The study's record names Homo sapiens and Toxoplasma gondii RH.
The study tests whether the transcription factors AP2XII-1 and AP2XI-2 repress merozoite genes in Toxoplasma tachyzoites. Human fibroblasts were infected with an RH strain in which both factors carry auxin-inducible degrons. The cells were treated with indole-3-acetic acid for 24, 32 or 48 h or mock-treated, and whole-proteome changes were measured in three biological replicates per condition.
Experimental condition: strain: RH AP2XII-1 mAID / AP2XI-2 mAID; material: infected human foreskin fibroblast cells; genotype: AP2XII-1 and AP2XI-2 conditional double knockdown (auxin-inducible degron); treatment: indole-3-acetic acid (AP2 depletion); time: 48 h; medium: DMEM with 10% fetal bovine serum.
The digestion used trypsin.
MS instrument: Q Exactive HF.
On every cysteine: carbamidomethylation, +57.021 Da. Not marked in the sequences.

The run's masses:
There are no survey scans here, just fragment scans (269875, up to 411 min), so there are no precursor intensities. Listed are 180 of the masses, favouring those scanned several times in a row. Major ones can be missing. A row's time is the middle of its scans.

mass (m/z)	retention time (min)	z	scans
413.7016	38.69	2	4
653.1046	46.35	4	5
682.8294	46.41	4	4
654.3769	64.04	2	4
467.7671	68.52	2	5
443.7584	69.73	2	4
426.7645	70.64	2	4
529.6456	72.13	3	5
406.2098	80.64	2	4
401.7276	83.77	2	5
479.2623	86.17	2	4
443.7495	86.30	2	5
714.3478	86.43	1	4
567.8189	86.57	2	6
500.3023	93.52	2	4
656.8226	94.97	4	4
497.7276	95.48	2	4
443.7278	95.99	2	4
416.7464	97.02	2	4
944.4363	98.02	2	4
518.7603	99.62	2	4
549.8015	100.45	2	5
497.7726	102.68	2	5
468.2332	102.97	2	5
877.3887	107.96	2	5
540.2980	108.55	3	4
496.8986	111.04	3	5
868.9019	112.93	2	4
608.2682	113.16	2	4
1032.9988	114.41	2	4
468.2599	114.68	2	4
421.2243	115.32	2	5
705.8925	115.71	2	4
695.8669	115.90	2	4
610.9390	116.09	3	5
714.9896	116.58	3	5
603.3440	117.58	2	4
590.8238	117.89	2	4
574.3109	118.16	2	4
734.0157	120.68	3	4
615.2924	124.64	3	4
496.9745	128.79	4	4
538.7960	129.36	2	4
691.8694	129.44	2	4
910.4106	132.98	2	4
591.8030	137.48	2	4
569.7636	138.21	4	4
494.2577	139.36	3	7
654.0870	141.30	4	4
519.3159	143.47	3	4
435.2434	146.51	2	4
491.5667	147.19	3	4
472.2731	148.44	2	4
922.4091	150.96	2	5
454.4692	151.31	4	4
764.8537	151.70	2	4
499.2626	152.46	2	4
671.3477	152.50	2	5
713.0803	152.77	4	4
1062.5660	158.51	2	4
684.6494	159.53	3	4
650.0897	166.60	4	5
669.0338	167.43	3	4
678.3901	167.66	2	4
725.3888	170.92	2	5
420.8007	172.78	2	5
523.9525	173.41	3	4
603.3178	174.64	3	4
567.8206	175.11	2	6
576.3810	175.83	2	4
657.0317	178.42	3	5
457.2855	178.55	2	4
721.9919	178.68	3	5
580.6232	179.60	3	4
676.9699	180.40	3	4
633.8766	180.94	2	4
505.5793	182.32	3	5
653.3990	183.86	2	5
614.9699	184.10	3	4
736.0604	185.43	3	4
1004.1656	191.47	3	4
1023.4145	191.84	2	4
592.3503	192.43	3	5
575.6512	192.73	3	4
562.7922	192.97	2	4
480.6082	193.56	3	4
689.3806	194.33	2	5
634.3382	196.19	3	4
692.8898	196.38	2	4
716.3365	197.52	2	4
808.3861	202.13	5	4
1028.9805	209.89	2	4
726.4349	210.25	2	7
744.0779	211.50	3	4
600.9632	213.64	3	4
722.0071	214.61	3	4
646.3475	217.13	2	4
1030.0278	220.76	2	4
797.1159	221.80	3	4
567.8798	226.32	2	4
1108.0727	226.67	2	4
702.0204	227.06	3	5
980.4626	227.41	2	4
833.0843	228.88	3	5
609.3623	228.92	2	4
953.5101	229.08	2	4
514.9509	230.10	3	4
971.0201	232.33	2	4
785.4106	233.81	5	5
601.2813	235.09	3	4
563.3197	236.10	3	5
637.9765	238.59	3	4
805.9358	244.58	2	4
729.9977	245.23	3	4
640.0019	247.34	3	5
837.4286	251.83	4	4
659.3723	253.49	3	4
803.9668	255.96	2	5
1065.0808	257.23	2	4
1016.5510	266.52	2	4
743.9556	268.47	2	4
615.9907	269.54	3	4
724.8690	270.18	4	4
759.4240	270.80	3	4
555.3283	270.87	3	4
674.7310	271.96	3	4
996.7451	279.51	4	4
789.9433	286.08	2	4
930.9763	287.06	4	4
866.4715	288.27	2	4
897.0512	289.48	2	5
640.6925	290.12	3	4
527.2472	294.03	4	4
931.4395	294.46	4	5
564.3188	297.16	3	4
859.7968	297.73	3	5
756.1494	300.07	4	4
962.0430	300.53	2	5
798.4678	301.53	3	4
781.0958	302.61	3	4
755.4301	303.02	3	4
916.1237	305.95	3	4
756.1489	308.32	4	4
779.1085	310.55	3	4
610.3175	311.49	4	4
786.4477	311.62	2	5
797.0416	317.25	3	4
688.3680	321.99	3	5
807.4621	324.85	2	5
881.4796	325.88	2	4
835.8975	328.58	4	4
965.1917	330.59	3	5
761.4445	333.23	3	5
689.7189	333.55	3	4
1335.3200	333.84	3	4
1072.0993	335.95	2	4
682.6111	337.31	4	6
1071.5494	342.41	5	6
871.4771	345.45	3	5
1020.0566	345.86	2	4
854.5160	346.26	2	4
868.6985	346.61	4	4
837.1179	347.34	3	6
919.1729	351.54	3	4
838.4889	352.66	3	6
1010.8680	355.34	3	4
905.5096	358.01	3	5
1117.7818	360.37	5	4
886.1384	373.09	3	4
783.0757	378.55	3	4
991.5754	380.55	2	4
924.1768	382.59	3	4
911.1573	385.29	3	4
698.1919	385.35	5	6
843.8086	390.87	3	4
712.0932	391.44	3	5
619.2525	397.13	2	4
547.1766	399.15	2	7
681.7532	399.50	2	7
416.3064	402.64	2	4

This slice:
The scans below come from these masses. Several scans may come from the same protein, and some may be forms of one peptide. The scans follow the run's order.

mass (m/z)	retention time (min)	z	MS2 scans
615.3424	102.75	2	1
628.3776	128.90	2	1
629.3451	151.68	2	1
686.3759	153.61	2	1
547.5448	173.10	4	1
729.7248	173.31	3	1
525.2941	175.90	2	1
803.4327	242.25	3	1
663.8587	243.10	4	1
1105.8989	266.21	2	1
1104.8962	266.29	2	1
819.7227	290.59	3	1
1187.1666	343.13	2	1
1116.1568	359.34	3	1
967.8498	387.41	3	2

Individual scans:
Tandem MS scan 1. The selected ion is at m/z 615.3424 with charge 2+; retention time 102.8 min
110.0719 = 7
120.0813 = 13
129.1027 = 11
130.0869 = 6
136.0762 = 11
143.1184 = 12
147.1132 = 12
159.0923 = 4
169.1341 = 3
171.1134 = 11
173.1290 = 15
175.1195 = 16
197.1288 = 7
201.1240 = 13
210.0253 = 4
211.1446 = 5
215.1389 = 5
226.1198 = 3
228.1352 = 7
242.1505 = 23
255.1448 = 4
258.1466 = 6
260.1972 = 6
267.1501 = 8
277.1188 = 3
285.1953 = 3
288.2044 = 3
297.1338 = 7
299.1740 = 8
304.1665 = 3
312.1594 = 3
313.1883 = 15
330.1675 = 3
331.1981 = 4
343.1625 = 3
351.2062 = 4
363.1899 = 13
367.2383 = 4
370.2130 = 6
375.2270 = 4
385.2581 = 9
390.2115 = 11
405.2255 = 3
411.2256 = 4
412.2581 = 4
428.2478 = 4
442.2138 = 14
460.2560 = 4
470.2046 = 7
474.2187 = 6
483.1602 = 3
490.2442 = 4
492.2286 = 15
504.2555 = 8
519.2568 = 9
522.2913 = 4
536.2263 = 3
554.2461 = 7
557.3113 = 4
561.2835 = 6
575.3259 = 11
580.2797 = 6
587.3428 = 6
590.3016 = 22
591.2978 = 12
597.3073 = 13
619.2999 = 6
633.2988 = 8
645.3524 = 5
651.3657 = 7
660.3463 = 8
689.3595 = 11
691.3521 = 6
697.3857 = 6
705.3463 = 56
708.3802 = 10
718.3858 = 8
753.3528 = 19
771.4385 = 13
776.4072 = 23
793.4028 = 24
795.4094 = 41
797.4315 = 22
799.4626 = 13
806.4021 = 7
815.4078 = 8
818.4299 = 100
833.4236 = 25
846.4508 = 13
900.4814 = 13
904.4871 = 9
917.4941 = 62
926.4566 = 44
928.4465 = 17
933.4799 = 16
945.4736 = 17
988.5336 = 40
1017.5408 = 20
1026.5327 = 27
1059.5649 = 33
Leading candidate: GLAAVLNVESEK [0.99]
What each peak is: 147.1132 = y1, 363.1899 = y3, 492.2286 = y4, 591.2978 = y5, 705.3463 = y6, 818.4299 = y7, 917.4941 = y8, 988.5336 = y9, 1059.5649 = y10, 171.1134 = b2, 242.1505 = b3, 313.1883 = b4, 412.2581 = b5, 129.1027 = y1-H2O, 130.0869 = y1-NH3, 258.1466 = y2-H2O, 474.2187 = y4-H2O, 900.4814 = y8-NH3, 143.1184 = a2, 285.1953 = a4, 343.1625 = internal NVE

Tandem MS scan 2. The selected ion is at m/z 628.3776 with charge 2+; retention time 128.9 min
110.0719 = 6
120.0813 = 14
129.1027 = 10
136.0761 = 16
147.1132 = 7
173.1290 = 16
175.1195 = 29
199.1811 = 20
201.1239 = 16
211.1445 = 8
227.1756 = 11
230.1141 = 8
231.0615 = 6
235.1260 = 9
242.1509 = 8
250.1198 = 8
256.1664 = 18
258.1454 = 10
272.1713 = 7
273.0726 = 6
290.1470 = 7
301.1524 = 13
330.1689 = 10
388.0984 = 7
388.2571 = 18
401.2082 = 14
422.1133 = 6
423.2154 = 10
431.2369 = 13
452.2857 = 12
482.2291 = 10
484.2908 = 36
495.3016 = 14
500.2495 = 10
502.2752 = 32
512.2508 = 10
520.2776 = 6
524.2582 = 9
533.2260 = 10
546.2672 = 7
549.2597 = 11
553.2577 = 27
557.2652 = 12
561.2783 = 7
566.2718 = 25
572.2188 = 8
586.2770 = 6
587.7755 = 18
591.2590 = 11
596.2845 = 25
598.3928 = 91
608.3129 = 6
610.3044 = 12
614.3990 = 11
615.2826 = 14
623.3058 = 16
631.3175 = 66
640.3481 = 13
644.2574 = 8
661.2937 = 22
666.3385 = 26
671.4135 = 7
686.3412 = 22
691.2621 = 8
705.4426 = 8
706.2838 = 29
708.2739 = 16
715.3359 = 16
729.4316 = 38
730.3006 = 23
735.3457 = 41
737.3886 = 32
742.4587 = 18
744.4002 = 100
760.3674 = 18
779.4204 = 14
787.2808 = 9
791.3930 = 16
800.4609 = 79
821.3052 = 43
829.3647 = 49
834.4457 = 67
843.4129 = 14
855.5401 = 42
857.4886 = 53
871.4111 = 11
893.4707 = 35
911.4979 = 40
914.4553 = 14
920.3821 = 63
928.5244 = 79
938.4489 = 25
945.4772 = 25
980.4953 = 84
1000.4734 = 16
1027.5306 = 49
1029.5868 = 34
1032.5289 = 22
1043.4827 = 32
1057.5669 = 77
Leading candidate: LLTQAMPILQK [0.99]
What each peak is: 147.1132 = y1, 388.2571 = y3, 598.3928 = y5, 729.4316 = y6, 800.4609 = y7, 928.5244 = y8, 1029.5868 = y9, 227.1756 = b2, 129.1027 = y1-H2O, 258.1454 = y2-NH3, 911.4979 = y8-NH3, 640.3481 = b6-H2O, 737.3886 = b7-H2O, 199.1811 = a2, 301.1524 = internal TQA, 452.2857 = internal PILQ
Likely co-fragmented peptide: SIEALLEAGQAR (2+), giving 175.1195 = y1, 201.1239 = b2, 330.1689 = b3, 431.2369 = y4, 502.2752 = y5, 631.3175 = y6, 744.4002 = y7, 857.4886 = y8, 1057.5669 = y10

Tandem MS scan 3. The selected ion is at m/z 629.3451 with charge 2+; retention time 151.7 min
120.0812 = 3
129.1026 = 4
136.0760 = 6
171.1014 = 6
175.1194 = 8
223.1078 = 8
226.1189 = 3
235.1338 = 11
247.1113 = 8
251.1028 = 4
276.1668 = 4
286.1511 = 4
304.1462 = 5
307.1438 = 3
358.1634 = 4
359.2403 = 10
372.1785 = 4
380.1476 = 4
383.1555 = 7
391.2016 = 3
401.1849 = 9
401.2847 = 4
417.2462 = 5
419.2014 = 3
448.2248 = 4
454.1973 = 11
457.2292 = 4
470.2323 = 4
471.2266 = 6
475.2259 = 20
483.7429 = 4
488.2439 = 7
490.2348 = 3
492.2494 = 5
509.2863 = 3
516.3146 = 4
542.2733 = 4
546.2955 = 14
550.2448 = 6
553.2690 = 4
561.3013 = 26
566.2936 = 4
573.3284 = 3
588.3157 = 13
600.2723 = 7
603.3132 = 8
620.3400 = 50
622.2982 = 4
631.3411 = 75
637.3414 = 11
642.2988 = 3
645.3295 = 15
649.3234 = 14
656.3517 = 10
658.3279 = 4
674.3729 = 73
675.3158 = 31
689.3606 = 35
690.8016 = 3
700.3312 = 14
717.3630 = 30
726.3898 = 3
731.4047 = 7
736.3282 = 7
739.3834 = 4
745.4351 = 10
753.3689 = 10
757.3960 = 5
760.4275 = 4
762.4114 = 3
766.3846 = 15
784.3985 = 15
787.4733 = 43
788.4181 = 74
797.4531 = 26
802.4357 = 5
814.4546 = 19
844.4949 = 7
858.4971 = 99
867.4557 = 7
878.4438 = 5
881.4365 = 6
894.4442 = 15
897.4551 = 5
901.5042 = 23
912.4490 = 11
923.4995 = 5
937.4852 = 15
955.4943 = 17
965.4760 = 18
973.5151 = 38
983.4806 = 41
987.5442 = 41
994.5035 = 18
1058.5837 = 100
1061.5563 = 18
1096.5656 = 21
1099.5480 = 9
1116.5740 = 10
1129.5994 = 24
Leading candidate: QAAEALLSDLAR [0.99]
What each peak is: 175.1194 = y1, 359.2403 = y3, 561.3013 = y5, 674.3729 = y6, 787.4733 = y7, 858.4971 = y8, 987.5442 = y9, 1058.5837 = y10, 1129.5994 = y11, 471.2266 = b5, 383.1555 = b4-NH3, 454.1973 = b5-NH3, 566.2936 = b6-H2O, 881.4365 = b9-H2O, 994.5035 = b10-H2O, 620.3400 = prec-H2O++
Likely co-fragmented peptide: KTMEINPTNPIMEELK (3+), giving 490.2348 = b4, 603.3132 = b5, 649.3234 = y5, 717.3630 = b6, 762.4114 = y6

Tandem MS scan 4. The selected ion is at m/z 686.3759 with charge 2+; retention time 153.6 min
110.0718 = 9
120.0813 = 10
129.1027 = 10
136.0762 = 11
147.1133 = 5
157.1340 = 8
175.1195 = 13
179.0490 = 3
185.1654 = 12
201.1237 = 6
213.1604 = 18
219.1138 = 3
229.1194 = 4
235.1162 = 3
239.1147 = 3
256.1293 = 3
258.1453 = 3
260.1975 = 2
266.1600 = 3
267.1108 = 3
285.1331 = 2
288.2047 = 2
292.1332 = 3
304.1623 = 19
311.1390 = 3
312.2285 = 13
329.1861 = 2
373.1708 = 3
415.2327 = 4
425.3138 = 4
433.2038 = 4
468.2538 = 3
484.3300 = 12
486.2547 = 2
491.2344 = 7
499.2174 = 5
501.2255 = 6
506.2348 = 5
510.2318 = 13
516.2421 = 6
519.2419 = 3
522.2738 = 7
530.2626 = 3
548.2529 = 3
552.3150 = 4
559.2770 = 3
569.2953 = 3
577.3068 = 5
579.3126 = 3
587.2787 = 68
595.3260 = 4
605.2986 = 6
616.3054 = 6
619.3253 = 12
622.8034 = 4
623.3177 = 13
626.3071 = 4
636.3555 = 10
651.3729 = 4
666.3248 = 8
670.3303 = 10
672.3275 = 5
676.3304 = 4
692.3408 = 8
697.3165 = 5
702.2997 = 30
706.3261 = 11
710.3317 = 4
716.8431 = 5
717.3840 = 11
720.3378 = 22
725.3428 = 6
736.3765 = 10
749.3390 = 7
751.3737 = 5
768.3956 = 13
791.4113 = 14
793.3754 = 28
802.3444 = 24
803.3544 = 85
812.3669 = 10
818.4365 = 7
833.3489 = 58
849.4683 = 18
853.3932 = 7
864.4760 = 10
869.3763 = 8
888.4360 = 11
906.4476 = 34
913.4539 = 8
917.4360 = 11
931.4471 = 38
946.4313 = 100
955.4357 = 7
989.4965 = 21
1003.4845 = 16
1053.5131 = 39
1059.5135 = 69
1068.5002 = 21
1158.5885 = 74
Leading candidate: LVVILMDAPDER picked at isotope +1 [0.99]
What each peak is: 175.1195 = y1, 304.1623 = y2, 516.2421 = y4, 587.2787 = y5, 833.3489 = y7, 946.4313 = y8, 1059.5135 = y9, 530.2626 = y9++, 1158.5885 = y10, 213.1604 = b2, 312.2285 = b3, 425.3138 = b4, 499.2174 = y4-NH3, 185.1654 = a2

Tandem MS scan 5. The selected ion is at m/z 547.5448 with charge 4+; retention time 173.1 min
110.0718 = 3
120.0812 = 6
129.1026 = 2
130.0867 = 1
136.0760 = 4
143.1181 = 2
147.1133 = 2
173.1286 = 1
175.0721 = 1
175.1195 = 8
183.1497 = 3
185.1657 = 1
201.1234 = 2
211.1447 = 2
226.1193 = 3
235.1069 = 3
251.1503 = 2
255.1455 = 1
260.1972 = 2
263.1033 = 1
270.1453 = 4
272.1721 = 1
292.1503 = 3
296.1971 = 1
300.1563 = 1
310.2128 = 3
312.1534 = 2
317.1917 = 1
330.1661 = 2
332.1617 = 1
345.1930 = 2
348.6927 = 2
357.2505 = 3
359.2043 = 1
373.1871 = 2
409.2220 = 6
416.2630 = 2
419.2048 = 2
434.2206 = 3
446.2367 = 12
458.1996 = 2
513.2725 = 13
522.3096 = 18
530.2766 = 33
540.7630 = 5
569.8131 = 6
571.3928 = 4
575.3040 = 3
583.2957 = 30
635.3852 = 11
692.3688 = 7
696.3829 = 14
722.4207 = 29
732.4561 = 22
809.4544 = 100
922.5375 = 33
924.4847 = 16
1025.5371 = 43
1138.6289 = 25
Leading candidate: GATQSSHAPLVLTDLLHSSPR [0.99]
What each peak is: 175.1195 = y1, 272.1721 = y2, 359.2043 = y3, 446.2367 = y4, 583.2957 = y5, 292.1503 = y5++, 696.3829 = y6, 348.6927 = y6++, 809.4544 = y7, 924.4847 = y8, 1025.5371 = y9, 513.2725 = y9++, 1138.6289 = y10, 569.8131 = y10++, 255.1455 = y2-NH3, 175.0721 = internal SS, 183.1497 = internal PL-CO, 211.1447 = internal PL, 251.1503 = internal LH, 310.2128 = internal PLV, 312.1534 = internal LTD-H2O, 330.1661 = internal LTD, 110.0718 = H immonium

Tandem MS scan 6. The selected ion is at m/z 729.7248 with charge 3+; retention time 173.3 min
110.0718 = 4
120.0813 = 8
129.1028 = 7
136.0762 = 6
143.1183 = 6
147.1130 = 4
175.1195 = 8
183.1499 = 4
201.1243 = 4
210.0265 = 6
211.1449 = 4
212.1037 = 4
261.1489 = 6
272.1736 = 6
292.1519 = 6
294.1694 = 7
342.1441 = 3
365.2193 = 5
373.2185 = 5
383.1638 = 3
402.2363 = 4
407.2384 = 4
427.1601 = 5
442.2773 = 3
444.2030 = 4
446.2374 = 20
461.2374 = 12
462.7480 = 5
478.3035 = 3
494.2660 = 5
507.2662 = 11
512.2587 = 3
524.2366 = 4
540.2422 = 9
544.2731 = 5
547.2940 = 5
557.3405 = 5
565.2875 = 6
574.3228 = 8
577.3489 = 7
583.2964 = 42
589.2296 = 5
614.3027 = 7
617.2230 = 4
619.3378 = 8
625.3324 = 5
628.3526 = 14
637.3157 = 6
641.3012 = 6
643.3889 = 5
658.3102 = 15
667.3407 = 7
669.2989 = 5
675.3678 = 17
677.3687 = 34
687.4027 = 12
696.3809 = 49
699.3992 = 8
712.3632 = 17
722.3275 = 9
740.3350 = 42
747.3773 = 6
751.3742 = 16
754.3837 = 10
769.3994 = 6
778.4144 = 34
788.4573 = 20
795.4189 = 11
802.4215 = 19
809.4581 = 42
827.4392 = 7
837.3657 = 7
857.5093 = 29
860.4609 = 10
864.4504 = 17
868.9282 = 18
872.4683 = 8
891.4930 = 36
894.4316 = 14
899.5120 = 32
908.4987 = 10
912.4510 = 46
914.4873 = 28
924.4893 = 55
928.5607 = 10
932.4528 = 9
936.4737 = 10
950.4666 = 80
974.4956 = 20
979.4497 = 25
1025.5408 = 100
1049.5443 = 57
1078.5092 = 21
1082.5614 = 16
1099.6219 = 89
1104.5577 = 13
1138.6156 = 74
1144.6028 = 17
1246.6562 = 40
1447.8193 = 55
Same neutral mass as scan 5, in a different charge state and at about the same time. Shared peaks include scan 5's y4, y5, y5++, y6, y7, y8, y9 and y10.
Leading candidate: GATQSSHAPLVLTDLLHSSPR [0.99]
What each peak is: 175.1195 = y1, 272.1736 = y2, 446.2374 = y4, 583.2964 = y5, 292.1519 = y5++, 696.3809 = y6, 809.4581 = y7, 924.4893 = y8, 462.7480 = y8++, 1025.5408 = y9, 1138.6156 = y10, 619.3378 = y11++, 1447.8193 = y13, 669.2989 = b7, 740.3350 = b8, 950.4666 = b10, 1049.5443 = b11, 565.2875 = y5-H2O, 212.1037 = b3-H2O, 722.3275 = b8-H2O, 932.4528 = b10-H2O, 1144.6028 = b12-H2O, 1246.6562 = b13-NH3, 641.3012 = a7, 183.1499 = internal PL-CO, 211.1449 = internal PL, 110.0718 = H immonium
Likely co-fragmented peptide: NPFGNAGLLLGEAGK (2+), giving 147.1130 = y1, 461.2374 = y5, 574.3228 = y6, 687.4027 = y7, 857.5093 = y9

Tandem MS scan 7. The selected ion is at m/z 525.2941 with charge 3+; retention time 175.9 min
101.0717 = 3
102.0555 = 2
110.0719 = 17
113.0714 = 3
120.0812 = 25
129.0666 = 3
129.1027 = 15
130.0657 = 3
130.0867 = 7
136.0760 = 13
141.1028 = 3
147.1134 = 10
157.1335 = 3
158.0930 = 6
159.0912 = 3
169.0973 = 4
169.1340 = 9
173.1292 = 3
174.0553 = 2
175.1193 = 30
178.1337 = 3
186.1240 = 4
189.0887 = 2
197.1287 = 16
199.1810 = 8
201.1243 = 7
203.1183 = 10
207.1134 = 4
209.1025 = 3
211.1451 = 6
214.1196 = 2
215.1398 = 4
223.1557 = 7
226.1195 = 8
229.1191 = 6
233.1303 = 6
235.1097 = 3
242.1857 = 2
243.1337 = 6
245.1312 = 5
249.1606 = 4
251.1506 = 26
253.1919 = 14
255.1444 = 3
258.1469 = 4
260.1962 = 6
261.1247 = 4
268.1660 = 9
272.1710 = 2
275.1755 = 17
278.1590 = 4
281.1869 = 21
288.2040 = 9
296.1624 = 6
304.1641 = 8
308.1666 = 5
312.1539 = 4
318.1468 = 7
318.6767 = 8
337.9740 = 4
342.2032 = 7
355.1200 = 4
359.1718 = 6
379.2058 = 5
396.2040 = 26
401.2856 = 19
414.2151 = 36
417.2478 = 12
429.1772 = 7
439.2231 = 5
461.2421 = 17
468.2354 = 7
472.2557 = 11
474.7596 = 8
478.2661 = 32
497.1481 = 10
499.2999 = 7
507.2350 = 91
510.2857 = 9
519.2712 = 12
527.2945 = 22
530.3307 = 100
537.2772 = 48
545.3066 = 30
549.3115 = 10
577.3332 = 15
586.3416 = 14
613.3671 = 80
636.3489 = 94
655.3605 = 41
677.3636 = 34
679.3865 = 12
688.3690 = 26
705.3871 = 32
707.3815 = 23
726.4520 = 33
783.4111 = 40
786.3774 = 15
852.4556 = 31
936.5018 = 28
Leading candidate: HLYLQQLM[+15.9949]LLER picked at isotope +1 [0.99]
What each peak is: 175.1193 = y1, 304.1641 = y2, 417.2478 = y3, 530.3307 = y4, 677.3636 = y5, 251.1506 = b2, 414.2151 = b3, 527.2945 = b4, 655.3605 = b5, 783.4111 = b6, 158.0930 = y1-NH3, 613.3671 = y5-CH4SO, 726.4520 = y6-CH4SO, 396.2040 = b3-H2O, 255.1444 = b4-H2O++, 223.1557 = a2, 499.2999 = a4, 519.2712 = prec-NH3+++, 101.0717 = Q immonium, 102.0555 = E immonium, 110.0719 = H immonium, 136.0760 = Y immonium

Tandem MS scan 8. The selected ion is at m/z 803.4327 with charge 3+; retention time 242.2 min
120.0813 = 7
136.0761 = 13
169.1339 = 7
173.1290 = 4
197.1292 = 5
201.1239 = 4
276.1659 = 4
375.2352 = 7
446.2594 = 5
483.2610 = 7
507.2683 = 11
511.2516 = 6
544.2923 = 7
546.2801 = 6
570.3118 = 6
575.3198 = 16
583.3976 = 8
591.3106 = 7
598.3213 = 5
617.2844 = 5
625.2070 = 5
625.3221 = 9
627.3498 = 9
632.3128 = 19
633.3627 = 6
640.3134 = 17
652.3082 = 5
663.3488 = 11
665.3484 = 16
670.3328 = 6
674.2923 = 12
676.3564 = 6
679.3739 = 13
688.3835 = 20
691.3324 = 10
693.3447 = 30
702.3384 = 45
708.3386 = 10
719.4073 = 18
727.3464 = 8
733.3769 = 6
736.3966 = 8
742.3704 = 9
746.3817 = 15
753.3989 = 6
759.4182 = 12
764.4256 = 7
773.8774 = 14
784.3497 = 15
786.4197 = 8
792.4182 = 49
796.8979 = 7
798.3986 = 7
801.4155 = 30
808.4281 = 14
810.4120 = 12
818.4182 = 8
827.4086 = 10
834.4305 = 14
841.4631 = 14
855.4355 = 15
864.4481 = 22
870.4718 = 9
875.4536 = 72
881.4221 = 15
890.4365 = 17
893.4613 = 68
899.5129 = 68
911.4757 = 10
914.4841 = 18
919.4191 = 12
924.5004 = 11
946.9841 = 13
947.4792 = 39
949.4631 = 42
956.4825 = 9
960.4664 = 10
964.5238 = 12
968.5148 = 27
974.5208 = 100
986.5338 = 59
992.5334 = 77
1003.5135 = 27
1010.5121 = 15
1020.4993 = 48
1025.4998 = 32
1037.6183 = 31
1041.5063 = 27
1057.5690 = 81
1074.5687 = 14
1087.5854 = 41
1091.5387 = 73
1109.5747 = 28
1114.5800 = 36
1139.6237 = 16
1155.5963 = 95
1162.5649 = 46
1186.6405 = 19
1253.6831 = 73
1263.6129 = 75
Leading candidate: AIQGHWVTVYPVASPNIWEIK [0.99]
What each peak is: 575.3198 = y4, 986.5338 = y8, 1057.5690 = y9, 1253.6831 = y11, 627.3498 = y11++, 507.2683 = b5, 693.3447 = b6, 792.4182 = b7, 893.4613 = b8, 992.5334 = b9, 1155.5963 = b10, 676.3564 = b12++, 968.5148 = y8-H2O, 1139.6237 = y10-NH3, 570.3118 = y10-NH3++, 875.4536 = b8-H2O, 974.5208 = b9-H2O, 665.3484 = a6, 764.4256 = a7, 169.1339 = internal PV-CO, 173.1290 = internal VT-CO, 197.1292 = internal PV, 201.1239 = internal VT, 640.3134 = internal PNIWE, 753.3989 = internal PNIWEI, 136.0761 = Y immonium

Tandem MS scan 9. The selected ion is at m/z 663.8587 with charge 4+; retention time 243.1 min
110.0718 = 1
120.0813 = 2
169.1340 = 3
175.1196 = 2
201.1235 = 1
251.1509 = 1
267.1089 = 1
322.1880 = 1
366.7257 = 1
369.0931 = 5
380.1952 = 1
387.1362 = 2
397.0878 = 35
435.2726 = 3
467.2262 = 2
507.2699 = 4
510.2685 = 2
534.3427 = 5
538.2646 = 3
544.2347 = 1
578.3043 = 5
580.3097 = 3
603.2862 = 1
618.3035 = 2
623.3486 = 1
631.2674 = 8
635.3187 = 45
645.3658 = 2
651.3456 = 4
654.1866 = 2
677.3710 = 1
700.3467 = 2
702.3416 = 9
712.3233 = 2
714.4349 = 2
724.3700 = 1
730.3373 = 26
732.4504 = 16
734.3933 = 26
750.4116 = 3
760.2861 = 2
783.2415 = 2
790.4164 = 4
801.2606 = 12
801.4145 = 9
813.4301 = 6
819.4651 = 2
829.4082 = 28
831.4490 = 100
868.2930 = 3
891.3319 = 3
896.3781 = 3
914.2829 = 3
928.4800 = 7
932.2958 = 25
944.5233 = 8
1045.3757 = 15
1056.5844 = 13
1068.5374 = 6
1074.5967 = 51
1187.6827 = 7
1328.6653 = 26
Leading candidate: EREESVVVASLEHLPASSPTVLFR [0.99]
What each peak is: 175.1196 = y1, 322.1880 = y2, 435.2726 = y3, 534.3427 = y4, 732.4504 = y6, 366.7257 = y6++, 819.4651 = y7, 1074.5967 = y10, 1187.6827 = y11, 544.2347 = b4, 631.2674 = b5, 730.3373 = b6, 829.4082 = b7, 928.4800 = b8, 1328.6653 = b12, 714.4349 = y6-H2O, 1056.5844 = y10-H2O, 712.3233 = b6-H2O, 1068.5374 = b10-H2O, 724.3700 = b13-H2O++, 702.3416 = a6, 801.4145 = a7, 380.1952 = internal LEH, 467.2262 = internal SLEH, 110.0718 = H immonium, 120.0813 = F immonium

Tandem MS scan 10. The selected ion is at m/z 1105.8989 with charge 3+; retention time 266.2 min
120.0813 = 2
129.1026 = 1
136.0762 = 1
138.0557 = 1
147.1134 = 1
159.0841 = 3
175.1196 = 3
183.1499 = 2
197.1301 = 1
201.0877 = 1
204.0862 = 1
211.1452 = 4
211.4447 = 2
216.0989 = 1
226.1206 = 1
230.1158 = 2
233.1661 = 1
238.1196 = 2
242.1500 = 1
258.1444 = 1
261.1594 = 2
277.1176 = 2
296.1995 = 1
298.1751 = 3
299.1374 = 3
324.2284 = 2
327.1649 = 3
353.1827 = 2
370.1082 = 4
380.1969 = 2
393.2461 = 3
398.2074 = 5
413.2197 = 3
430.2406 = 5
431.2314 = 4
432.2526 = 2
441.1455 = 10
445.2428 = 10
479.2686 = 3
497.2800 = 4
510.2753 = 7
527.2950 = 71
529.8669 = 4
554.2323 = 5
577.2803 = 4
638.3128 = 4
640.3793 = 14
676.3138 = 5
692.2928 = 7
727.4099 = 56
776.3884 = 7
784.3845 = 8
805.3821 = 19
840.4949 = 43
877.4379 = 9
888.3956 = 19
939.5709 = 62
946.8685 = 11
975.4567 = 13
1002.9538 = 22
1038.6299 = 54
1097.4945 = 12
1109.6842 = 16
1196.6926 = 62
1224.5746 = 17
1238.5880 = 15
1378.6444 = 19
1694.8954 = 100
Leading candidate: ETQTEGENPHADAPSAASPLLSAVVLSLPPASR picked at isotope +3 [0.45] or ETQTEGEN[+0.9840]PHADAPSAASPLLSAVVLSLPPASR picked at isotope +2 [0.35] or ETQ[+0.9840]TEGENPHADAPSAASPLLSAVVLSLPPASR picked at isotope +2 [0.10]
What each peak is (top candidate): 175.1196 = y1, 430.2406 = y4, 527.2950 = y5, 640.3793 = y6, 727.4099 = y7, 840.4949 = y8, 939.5709 = y9, 1038.6299 = y10, 1109.6842 = y11, 1196.6926 = y12, 413.2197 = y4-NH3, 510.2753 = y5-NH3, 183.1499 = internal PL-CO, 211.1452 = internal PL, 230.1158 = internal TQ, 258.1444 = internal SAV, 298.1751 = internal SPL, 324.2284 = internal PLL, 327.1649 = internal APSA, 353.1827 = internal PPAS

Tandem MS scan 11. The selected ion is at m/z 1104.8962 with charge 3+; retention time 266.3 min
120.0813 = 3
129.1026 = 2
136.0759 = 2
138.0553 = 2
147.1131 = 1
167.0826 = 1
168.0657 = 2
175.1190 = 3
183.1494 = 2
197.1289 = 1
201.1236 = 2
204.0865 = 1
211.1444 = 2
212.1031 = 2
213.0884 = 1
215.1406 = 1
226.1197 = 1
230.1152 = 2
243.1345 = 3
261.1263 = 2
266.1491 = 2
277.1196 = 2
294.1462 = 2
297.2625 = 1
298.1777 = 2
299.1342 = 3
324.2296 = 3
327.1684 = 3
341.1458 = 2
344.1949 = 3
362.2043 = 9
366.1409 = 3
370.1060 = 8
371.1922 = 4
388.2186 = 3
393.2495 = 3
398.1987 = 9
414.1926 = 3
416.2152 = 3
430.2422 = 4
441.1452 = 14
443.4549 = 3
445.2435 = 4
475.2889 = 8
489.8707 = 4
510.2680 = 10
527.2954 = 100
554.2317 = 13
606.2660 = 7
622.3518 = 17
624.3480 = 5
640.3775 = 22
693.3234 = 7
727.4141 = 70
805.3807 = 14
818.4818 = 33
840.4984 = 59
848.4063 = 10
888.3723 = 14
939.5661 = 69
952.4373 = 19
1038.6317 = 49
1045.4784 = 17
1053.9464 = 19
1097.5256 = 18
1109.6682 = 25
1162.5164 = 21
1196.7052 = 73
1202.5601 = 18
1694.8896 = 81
Leading candidate: ETQTEGENPHADAPSAASPLLSAVVLSLPPASR [0.90]
What each peak is: 175.1190 = y1, 430.2422 = y4, 527.2954 = y5, 640.3775 = y6, 727.4141 = y7, 840.4984 = y8, 939.5661 = y9, 1038.6317 = y10, 1109.6682 = y11, 1196.7052 = y12, 510.2680 = y5-NH3, 213.0884 = b2-H2O, 341.1458 = b3-H2O, 888.3723 = b18-H2O++, 183.1494 = internal PL-CO, 201.1236 = internal LS, 211.1444 = internal PL, 212.1031 = internal NP, 230.1152 = internal TQ, 266.1491 = internal PPA, 298.1777 = internal SPL, 324.2296 = internal PLL, 327.1684 = internal APSA

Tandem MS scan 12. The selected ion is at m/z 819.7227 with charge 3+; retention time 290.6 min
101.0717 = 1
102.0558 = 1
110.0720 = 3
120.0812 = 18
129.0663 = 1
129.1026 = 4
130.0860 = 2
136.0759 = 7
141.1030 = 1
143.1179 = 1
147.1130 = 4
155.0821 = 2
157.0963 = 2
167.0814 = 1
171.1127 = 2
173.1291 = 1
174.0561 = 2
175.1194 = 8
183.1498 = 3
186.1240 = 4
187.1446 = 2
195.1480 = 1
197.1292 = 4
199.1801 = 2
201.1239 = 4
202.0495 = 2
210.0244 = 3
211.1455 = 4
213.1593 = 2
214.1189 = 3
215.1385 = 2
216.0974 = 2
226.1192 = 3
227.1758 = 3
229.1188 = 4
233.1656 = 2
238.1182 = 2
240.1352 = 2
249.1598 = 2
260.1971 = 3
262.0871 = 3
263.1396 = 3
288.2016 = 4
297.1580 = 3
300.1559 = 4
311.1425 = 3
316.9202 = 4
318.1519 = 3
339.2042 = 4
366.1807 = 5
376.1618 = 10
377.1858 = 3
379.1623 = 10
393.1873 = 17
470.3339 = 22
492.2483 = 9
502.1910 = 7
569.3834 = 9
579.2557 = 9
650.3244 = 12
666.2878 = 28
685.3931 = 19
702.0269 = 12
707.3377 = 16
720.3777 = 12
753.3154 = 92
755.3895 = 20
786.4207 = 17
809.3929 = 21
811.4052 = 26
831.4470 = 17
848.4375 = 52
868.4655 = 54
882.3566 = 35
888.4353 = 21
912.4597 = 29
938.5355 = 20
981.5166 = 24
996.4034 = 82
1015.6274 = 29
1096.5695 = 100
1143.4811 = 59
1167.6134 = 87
Leading candidate: NVTFHGVLLDAFFNESSADW[+31.9898]R [0.90]
What each peak is: 175.1194 = y1, 393.1873 = y2, 579.2557 = y4, 666.2878 = y5, 753.3154 = y6, 882.3566 = y7, 996.4034 = y8, 1143.4811 = y9, 214.1189 = b2, 300.1559 = b5++, 755.3895 = b7, 868.4655 = b8, 1096.5695 = b10, 1167.6134 = b11, 376.1618 = y2-NH3, 297.1580 = b3-H2O, 186.1240 = a2, 129.1026 = internal GV-CO, 157.0963 = internal GV, 173.1291 = internal VT-CO, 199.1801 = internal LL-CO, 201.1239 = internal VT, 213.1593 = internal VL, 227.1758 = internal LL, 229.1188 = internal LD, 366.1807 = internal AFF, 102.0558 = E immonium, 110.0720 = H immonium, 120.0812 = F immonium

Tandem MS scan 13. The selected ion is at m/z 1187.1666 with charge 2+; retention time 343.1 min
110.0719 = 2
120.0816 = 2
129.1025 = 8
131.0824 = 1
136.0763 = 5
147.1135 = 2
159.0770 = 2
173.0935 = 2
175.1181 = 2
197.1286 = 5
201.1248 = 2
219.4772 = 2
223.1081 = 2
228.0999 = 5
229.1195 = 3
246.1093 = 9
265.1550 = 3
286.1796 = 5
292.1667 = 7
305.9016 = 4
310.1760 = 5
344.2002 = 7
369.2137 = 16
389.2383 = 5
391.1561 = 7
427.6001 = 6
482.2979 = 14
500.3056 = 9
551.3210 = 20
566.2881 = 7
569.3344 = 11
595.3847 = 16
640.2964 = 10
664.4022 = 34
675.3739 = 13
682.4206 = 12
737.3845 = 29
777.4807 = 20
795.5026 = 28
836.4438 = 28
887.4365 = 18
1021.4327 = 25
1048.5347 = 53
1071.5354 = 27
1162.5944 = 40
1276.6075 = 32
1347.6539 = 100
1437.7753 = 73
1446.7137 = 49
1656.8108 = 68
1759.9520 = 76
Leading candidate: unknown

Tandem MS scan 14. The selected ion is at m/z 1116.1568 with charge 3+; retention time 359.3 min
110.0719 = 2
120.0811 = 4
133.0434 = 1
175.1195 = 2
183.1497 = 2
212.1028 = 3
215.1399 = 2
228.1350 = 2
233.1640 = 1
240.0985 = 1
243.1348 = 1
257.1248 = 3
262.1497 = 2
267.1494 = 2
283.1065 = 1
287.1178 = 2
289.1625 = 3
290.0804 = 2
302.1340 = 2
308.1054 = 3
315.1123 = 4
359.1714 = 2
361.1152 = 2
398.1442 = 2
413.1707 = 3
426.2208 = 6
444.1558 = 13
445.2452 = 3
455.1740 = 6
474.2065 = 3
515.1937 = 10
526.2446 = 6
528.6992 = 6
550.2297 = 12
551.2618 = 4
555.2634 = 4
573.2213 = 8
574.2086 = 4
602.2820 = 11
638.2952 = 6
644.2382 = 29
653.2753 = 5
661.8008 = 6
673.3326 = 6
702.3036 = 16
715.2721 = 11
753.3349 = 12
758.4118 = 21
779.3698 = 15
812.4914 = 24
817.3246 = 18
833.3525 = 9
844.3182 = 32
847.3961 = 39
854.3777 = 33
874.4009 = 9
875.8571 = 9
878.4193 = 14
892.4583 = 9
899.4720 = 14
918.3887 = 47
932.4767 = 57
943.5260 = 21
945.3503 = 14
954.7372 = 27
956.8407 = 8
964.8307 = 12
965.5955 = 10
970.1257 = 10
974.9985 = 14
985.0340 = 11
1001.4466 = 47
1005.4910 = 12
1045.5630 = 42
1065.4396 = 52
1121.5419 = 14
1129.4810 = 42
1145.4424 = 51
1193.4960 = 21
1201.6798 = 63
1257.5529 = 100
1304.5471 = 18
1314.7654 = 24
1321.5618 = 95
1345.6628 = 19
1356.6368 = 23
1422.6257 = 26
Leading candidate: LTPGCEAEAETEAICFFVQQFTDM[+15.9949]EHNR [0.90]
What each peak is: 175.1195 = y1, 289.1625 = y2, 426.2208 = y3, 555.2634 = y4, 702.3036 = y5, 817.3246 = y6, 1065.4396 = y8, 1193.4960 = y9, 1321.5618 = y10, 215.1399 = b2, 854.3777 = y7-CH4SO, 1001.4466 = y8-CH4SO, 1304.5471 = y10-NH3, 1356.6368 = y11-CH4SO, 302.1340 = internal AET, 315.1123 = internal PGC, 361.1152 = internal CEA, 444.1558 = internal PGCE, 455.1740 = internal CFF, 474.2065 = internal EAIC, 515.1937 = internal PGCEA, 644.2382 = internal PGCEAE, 110.0719 = H immonium, 120.0811 = F immonium, 133.0434 = C(cam) immonium

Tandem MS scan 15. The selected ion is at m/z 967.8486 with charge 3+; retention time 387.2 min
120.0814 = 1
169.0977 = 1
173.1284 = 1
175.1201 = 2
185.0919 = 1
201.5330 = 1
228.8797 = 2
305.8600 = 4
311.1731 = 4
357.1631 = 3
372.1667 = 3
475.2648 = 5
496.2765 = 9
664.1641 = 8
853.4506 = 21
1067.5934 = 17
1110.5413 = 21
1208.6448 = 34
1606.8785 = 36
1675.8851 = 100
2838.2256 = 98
Leading candidate: no reliable match

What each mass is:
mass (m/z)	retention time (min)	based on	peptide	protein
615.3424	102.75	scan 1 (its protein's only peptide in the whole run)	GLAAVLNVESEK	Uncharacterized protein (B9QPF8) (rests on one peptide)
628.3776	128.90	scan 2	LLTQAMPILQK	Uncharacterized protein (A0A7J6K9L0)
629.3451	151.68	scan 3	QAAEALLSDLAR	Uncharacterized protein (A0A7J6K9L0)
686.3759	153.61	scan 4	LVVILMDAPDER picked at isotope +1	Uncharacterized protein (A0A7J6K9L0)
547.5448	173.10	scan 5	GATQSSHAPLVLTDLLHSSPR	Uncharacterized protein (A0A7J6K9L0)
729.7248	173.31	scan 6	GATQSSHAPLVLTDLLHSSPR	Uncharacterized protein (A0A7J6K9L0)
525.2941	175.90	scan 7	HLYLQQLM[+15.9949]LLER picked at isotope +1	Uncharacterized protein (A0A7J6K9L0)
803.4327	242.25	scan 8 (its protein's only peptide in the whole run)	AIQGHWVTVYPVASPNIWEIK	Uncharacterized protein (A0A125YMJ1) (rests on one peptide)
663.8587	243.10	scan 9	EREESVVVASLEHLPASSPTVLFR	Uncharacterized protein (A0A7J6K9L0)
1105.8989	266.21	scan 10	ETQTEGENPHADAPSAASPLLSAVVLSLPPASR picked at isotope +3 (uncertain)	Uncharacterized protein (A0A7J6K9L0)
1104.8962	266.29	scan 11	ETQTEGENPHADAPSAASPLLSAVVLSLPPASR	Uncharacterized protein (A0A7J6K9L0)
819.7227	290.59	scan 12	NVTFHGVLLDAFFNESSADW[+31.9898]R	FASN
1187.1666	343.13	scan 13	not assigned	-
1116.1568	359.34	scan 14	LTPGCEAEAETEAICFFVQQFTDM[+15.9949]EHNR	FASN
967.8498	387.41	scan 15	not assigned	-

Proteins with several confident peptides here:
- Scans 2, 3, 4, 5, 6, 7, 9, 10 and 11: 7 peptides of Uncharacterized protein (TGRH88_024390, A0A7J6K9L0, Toxoplasma gondii). These scans cover residues 64-84, 209-232, 378-389, 419-451, 615-625, 685-696 and 743-754 of its 1036 residues.
- Scans 12 and 14: 2 peptides of Fatty acid synthase (FASN, P49327, Homo sapiens). These scans cover residues 1788-1808 and 2355-2382 of its 2511 residues.